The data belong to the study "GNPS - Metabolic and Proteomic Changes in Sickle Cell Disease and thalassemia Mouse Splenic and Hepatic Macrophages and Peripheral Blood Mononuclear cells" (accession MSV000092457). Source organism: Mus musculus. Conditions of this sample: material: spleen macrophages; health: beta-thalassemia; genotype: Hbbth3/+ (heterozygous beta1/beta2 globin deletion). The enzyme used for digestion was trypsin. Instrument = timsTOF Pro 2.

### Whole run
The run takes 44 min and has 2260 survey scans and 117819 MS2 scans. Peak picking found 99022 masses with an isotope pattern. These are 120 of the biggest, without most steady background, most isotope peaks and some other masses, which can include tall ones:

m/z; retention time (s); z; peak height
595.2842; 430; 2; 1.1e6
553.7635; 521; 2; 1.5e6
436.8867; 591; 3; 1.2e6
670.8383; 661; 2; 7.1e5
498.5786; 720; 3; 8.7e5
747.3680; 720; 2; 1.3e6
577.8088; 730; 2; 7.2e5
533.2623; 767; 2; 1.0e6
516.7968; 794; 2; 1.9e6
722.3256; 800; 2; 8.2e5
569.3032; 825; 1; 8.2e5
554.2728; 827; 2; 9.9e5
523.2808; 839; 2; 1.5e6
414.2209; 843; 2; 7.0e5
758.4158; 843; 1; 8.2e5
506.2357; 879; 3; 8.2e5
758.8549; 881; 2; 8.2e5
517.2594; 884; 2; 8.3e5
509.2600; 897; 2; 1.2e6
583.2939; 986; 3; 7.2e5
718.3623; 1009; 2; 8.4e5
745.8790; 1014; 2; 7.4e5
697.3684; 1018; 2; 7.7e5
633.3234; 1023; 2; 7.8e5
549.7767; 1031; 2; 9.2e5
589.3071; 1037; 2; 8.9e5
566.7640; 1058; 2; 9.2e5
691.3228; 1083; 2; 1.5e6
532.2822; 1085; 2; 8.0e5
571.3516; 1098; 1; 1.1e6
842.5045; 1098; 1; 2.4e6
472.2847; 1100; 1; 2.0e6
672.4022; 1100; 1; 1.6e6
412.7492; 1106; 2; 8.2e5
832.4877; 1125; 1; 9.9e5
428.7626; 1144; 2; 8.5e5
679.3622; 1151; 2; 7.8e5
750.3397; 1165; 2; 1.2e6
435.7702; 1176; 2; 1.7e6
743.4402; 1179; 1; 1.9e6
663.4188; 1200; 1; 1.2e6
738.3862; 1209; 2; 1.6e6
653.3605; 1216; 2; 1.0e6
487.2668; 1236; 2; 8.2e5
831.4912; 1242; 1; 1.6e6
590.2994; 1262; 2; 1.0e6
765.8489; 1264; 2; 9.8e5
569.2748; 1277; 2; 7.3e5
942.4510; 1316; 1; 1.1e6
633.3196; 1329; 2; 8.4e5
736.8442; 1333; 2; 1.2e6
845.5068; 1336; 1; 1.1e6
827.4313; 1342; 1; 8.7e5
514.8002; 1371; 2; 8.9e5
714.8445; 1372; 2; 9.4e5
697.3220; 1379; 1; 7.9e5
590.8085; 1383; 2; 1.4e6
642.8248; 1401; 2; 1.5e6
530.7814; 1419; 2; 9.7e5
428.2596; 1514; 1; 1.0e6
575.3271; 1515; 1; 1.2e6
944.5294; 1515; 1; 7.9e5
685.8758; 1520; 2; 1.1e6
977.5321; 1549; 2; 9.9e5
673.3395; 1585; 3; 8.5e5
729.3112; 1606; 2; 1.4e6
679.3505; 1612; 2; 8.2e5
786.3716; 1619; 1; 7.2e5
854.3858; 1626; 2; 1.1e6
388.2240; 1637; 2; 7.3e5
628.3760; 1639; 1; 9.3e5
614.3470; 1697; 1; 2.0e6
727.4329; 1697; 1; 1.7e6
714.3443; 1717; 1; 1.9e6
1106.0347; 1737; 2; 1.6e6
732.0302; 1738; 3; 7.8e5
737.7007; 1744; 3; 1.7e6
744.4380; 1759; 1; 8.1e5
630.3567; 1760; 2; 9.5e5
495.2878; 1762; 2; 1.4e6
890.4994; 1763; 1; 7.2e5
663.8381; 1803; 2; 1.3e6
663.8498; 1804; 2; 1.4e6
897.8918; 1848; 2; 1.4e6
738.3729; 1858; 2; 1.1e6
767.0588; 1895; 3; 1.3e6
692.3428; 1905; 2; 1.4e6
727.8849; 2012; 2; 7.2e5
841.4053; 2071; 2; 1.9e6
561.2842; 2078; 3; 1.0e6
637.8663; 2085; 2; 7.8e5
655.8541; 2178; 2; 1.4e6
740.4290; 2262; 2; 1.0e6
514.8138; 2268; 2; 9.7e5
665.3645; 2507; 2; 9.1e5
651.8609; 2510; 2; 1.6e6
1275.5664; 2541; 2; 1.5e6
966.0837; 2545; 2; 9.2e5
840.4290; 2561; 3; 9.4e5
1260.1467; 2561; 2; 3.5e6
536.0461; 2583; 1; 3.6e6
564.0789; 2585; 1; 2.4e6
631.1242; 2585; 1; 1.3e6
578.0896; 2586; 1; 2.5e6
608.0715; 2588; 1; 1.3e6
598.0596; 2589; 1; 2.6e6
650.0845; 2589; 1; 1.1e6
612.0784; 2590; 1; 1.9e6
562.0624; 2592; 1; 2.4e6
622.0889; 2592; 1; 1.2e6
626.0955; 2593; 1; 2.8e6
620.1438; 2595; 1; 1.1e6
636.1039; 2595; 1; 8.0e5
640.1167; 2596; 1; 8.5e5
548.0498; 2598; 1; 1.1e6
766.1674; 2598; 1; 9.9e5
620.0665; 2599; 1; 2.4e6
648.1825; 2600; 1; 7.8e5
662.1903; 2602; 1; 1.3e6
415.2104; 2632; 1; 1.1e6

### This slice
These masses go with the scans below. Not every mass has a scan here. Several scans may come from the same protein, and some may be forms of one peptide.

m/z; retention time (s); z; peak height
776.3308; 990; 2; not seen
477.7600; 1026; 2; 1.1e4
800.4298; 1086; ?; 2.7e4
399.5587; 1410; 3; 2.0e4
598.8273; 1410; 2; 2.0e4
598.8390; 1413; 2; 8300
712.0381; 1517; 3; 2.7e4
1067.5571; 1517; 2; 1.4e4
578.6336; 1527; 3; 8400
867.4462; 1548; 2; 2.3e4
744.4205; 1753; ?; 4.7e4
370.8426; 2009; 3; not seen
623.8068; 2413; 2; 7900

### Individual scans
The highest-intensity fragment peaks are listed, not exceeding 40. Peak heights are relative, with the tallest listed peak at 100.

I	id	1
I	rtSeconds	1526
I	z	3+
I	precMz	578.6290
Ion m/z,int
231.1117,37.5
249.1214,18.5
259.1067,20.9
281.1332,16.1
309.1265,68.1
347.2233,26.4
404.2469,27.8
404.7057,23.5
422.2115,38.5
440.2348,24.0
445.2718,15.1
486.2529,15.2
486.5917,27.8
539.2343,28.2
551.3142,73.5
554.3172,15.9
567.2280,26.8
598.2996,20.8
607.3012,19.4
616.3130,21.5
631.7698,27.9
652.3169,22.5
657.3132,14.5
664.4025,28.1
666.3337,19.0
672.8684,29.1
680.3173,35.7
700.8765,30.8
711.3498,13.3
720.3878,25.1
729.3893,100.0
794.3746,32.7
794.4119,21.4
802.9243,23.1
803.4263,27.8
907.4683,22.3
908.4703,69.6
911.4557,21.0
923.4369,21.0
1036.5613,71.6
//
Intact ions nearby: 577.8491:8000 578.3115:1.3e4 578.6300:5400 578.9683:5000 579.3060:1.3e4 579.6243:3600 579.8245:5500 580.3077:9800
Possible identities:
1. EFGGGHIKDELFGTVK (confidence 99%)
Protein: Twinfilin-2 (Twf2, Q9Z0P5)
Peak identities: 249.1214 [a2]; 259.1067 [b2-H2O]; 309.1265 [GGGH internal]; 347.2233 [y3]; 404.2469 [y4]; 404.7057 [b8-H2O^2]; 486.2529 [IKDE internal]; 486.5917 [y14^3]; 551.3142 [y5]; 567.2280 [b6-H2O]; 657.3132 [b12-NH3^2]; 664.4025 [y6]; 680.3173 [b7-H2O]; 700.8765 [y13^2]; 720.3878 [y14-H2O^2]; 729.3893 [y14^2]; 794.3746 [b15^2]; 794.4119 [y15-NH3^2]; 802.9243 [y15^2]; 803.4263 [y15^2 13C]; 908.4703 [y8]; 923.4369 [b9-H2O]; 1036.5613 [y9]

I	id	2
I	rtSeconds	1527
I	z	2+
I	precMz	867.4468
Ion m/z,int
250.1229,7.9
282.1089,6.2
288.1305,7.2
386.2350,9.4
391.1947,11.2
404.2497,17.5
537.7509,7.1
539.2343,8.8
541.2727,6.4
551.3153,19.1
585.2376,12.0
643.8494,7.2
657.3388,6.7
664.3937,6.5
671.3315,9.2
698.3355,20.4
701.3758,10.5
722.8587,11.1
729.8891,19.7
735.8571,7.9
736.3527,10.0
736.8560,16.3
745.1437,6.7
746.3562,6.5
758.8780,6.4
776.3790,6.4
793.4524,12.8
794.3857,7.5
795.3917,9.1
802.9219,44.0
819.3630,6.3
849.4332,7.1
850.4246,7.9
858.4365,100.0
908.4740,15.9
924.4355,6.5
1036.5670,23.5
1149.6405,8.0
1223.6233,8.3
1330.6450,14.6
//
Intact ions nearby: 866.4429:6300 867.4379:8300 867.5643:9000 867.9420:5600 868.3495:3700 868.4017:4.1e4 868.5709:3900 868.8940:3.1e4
Same neutral mass as scan 1, in a different charge state and at about the same time. Shared peaks include scan 1's b15^2, y4, y5, y6, y8, y9 and y15^2.
Possible identities:
1. EFGGGHIKDELFGTVK (confidence 99%)
Protein: Twinfilin-2 (Twf2, Q9Z0P5)
Peak identities: 386.2350 [y4-H2O]; 404.2497 [y4]; 551.3153 [y5]; 585.2376 [b6]; 643.8494 [y11^2]; 664.3937 [y6]; 698.3355 [b7]; 735.8571 [b14-H2O^2]; 736.3527 [b14-NH3^2]; 736.8560 [b14-NH3^2 13C]; 793.4524 [y7]; 794.3857 [b15^2]; 802.9219 [y15^2]; 858.4365 [prec-H2O^2]; 908.4740 [y8]; 924.4355 [b9-NH3]; 1036.5670 [y9]; 1149.6405 [y10]; 1330.6450 [b12]

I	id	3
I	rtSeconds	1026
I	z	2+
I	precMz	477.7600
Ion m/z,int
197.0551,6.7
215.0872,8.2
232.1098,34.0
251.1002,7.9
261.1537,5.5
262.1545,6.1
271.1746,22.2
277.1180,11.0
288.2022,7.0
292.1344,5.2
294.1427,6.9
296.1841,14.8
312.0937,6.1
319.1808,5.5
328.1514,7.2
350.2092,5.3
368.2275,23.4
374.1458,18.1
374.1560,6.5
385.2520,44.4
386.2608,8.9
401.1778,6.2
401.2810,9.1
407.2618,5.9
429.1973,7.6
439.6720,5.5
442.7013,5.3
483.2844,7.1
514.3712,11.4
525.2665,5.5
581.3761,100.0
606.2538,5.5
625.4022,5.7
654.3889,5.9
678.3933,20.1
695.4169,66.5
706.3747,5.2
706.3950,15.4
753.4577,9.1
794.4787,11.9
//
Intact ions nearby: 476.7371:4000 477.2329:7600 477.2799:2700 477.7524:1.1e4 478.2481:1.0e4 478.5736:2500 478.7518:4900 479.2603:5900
Possible identities:
1. C(+57.02)VNPVPIR (confidence 99%)
Protein: Antileukoproteinase (Slpi, P97430)
Peak identities: 232.1098 [a2]; 271.1746 [y2-NH3]; 288.2022 [y2]; 368.2275 [y3-NH3]; 374.1458 [b3]; 385.2520 [y3]; 407.2618 [PVPI internal]; 581.3761 [y5]; 678.3933 [y6-NH3]; 695.4169 [y6]; 794.4787 [y7]

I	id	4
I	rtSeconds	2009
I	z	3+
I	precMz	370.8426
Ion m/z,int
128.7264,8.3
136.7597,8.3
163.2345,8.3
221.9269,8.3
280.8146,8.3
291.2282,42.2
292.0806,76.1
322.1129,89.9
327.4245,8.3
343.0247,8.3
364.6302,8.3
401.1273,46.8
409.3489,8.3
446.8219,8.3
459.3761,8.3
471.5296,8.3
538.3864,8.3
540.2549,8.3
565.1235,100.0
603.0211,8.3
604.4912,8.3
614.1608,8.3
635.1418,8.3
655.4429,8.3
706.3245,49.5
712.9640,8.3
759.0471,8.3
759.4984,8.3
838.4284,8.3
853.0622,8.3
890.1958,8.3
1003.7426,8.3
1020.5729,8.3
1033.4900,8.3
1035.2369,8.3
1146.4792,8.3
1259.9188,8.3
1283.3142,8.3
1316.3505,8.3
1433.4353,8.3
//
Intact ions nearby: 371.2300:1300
Possible identities: unidentified

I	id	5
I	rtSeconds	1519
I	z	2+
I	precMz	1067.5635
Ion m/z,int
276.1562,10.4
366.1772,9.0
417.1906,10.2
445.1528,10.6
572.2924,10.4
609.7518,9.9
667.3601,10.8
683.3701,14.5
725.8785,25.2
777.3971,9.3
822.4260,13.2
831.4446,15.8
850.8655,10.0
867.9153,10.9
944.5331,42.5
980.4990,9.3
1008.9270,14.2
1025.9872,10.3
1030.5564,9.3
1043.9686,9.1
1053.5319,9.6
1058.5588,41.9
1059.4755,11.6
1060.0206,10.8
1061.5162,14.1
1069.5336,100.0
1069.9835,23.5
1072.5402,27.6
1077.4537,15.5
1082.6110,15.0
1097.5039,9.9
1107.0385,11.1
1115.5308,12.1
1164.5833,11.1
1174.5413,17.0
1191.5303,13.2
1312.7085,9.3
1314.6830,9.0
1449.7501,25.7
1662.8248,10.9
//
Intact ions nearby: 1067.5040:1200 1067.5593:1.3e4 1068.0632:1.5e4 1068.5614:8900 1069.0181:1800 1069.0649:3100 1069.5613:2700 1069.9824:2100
Possible identities:
1. ETIELVHTEPTNVAQLPSR (confidence 90%)
Protein: Twinfilin-2 (Twf2, Q9Z0P5)
Peak identities: 667.3601 [b6-H2O]; 822.4260 [b7]; 831.4446 [y15^2]; 980.4990 [b18^2]; 1058.5588 [prec-H2O^2]; 1082.6110 [y10]; 1312.7085 [y12]; 1449.7501 [y13]; 1662.8248 [b15]

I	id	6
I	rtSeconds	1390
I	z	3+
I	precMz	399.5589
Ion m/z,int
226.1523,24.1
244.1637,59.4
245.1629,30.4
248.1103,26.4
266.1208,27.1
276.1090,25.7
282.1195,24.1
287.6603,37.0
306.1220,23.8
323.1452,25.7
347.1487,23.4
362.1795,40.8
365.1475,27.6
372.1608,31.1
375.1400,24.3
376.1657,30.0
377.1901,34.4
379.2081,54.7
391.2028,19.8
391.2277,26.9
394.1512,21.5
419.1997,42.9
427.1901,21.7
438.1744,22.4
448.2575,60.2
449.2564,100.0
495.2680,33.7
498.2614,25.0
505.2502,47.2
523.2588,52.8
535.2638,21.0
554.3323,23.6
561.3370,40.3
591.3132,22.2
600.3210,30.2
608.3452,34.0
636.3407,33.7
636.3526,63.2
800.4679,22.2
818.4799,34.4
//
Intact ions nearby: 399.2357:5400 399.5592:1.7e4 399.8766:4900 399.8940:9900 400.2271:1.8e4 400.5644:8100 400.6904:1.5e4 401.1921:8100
Possible identities:
1. LQHGSILGFPK (confidence 99%)
Protein: Glutamate dehydrogenase 1, mitochondrial (Glud1, P26443)
Peak identities: 226.1523 [y2-H2O]; 244.1637 [y2]; 282.1195 [HGS internal]; 323.1452 [QHG internal]; 362.1795 [b3-NH3]; 379.2081 [b3]; 391.2277 [y3]; 419.1997 [b4-NH3]; 448.2575 [y4]; 495.2680 [a5]; 505.2502 [b5-H2O]; 523.2588 [b5]; 561.3370 [y5]; 608.3452 [a6]; 636.3407 [b6]; 800.4679 [y8-H2O]; 818.4799 [y8]

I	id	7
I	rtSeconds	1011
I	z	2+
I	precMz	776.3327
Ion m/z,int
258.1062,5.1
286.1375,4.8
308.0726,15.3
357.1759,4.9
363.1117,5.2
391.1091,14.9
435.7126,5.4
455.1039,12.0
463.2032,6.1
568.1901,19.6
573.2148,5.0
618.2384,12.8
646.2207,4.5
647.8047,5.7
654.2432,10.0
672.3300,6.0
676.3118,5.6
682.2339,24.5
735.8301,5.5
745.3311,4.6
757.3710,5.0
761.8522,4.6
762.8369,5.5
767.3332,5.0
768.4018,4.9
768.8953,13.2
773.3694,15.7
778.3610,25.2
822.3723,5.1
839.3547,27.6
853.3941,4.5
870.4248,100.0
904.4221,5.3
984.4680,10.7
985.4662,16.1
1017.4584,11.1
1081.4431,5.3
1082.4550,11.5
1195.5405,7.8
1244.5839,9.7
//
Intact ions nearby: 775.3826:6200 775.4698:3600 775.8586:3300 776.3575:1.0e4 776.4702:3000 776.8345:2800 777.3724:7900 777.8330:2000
Possible identities:
1. C(+57.02)M(+15.99)M(+15.99)LNPPNVC(+57.02)QR (confidence 99%)
Protein: Antileukoproteinase (Slpi, P97430)
Peak identities: 308.0726 [b2]; 391.1091 [b3-CH4SO]; 435.7126 [y7^2]; 455.1039 [b3]; 463.2032 [y3]; 568.1901 [b4]; 618.2384 [b5-CH4SO]; 654.2432 [a5]; 676.3118 [y5]; 682.2339 [b5]; 767.3332 [prec-H2O^2]; 773.3694 [y6]; 853.3941 [y7-NH3]; 870.4248 [y7]; 984.4680 [y8]; 1244.5839 [y10]

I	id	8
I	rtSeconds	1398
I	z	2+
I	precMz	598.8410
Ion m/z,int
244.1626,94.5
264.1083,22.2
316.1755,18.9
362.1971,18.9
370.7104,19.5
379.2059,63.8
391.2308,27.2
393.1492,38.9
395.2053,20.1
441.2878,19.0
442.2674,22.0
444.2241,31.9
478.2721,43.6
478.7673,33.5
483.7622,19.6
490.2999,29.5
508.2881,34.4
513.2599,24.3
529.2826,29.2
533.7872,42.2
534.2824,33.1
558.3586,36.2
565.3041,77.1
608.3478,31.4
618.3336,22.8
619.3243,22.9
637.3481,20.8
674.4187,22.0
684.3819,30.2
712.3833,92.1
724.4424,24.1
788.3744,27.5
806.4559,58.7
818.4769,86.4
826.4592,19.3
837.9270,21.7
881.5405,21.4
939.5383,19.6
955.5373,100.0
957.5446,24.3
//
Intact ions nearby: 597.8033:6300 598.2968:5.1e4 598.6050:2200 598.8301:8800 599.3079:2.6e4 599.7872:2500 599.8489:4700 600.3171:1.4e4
Same neutral mass as scan 6, at another charge and at about the same time. The peaks in common include scan 6's b3, y2, y3 and y8.
Possible identities:
1. LQHGSILGFPK (confidence 99%)
Protein: Glutamate dehydrogenase 1, mitochondrial (Glud1, P26443)
Peak identities: 244.1626 [y2]; 379.2059 [b3]; 391.2308 [y3]; 395.2053 [HGSI internal]; 478.2721 [y9^2]; 533.7872 [y10-NH3^2]; 618.3336 [b6-H2O]; 619.3243 [b6-NH3]; 674.4187 [y6]; 806.4559 [b8]; 818.4769 [y8]; 955.5373 [y9]

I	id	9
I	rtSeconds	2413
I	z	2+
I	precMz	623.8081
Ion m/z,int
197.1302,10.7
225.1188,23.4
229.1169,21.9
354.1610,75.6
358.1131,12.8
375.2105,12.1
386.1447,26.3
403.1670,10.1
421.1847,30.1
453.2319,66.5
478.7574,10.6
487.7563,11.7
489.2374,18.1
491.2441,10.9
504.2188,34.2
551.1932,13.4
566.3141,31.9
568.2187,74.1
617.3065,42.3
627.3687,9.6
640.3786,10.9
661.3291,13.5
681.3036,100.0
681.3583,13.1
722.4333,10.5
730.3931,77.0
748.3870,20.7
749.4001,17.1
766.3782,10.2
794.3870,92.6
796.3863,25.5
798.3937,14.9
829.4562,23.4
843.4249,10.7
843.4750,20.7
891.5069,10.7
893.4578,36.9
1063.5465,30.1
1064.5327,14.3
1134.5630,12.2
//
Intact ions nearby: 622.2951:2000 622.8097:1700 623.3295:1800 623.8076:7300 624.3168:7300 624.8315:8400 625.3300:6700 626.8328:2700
Possible identities:
1. E(-18.01)LEVLLM(+15.99)C(+57.02)NK (confidence 45%)
2. ELE(-18.01)VLLM(+15.99)C(+57.02)NK (confidence 45%)
Protein: Large ribosomal subunit protein eL32 (Rpl32, P62911)
Peak identities, assuming the first: 197.1302 [a2]; 229.1169 [EV internal]; 354.1610 [b3]; 421.1847 [y3]; 453.2319 [b4]; 504.2188 [y4-CH4SO]; 551.1932 [y4-NH3]; 566.3141 [b5]; 568.2187 [y4]; 617.3065 [y5-CH4SO]; 681.3036 [y5]; 730.3931 [y6-CH4SO]; 794.3870 [y6]; 829.4562 [y7-CH4SO]; 893.4578 [y7]

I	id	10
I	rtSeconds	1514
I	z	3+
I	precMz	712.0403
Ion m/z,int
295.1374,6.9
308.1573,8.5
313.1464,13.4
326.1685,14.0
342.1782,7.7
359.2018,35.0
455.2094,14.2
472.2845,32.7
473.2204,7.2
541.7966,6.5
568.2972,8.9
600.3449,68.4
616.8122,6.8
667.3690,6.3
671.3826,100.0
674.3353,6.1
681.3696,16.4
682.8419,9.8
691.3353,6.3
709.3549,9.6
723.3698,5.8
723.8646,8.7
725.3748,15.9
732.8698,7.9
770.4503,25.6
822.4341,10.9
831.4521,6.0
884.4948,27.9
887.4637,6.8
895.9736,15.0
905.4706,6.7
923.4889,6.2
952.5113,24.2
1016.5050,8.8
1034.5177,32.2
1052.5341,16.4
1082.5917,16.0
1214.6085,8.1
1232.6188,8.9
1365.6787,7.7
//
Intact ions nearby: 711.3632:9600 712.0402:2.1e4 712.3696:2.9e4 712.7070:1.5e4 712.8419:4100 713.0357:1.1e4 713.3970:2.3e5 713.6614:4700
Same neutral mass as scan 5, in a different charge state and at about the same time. Recurring here: that scan's b7, y10 and y15^2.
Possible identities:
1. ETIELVHTEPTNVAQLPSR (confidence 99%)
Protein: Twinfilin-2 (Twf2, Q9Z0P5)
Peak identities: 326.1685 [b3-H2O]; 342.1782 [y3-NH3]; 359.2018 [y3]; 455.2094 [b4-H2O]; 472.2845 [y4]; 473.2204 [b4]; 541.7966 [y10^2]; 568.2972 [b5-H2O]; 600.3449 [y5]; 616.8122 [b11-H2O^2]; 667.3690 [b6-H2O]; 671.3826 [y6]; 682.8419 [b12^2]; 723.3698 [b13-H2O^2]; 723.8646 [b13-NH3^2]; 725.3748 [y13^2]; 770.4503 [y7]; 822.4341 [b7]; 831.4521 [y15^2]; 884.4948 [y8]; 887.4637 [y16-NH3^2]; 895.9736 [y16^2]; 905.4706 [b8-H2O]; 923.4889 [b8]; 952.5113 [y17^2]; 1034.5177 [b9-H2O]; 1052.5341 [b9]; 1082.5917 [y10]; 1232.6188 [b11-H2O]

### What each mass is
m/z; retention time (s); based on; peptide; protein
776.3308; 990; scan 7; C(+57.02)M(+15.99)M(+15.99)LNPPNVC(+57.02)QR; Slpi
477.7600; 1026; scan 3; C(+57.02)VNPVPIR; Slpi
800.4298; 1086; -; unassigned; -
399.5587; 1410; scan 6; LQHGSILGFPK; Glud1
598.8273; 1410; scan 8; LQHGSILGFPK; Glud1
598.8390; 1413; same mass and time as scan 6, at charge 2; LQHGSILGFPK; Glud1
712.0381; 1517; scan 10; ETIELVHTEPTNVAQLPSR; Twf2
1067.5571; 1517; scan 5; ETIELVHTEPTNVAQLPSR; Twf2
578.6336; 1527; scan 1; EFGGGHIKDELFGTVK; Twf2
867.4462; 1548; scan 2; EFGGGHIKDELFGTVK; Twf2
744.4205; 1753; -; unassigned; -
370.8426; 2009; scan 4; unassigned; -
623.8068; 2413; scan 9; E(-18.01)LEVLLM(+15.99)C(+57.02)NK (site uncertain); Rpl32

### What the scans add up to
- Scans 1, 2, 5 and 10: 2 peptides of Twinfilin-2 (Twf2, Q9Z0P5). These scans cover residues 111-126 and 210-228 of its 349 residues.
- Scans 3 and 7: 2 peptides of Antileukoproteinase (Slpi, P97430). These scans cover residues 73-80 and 97-108 of its 131 residues.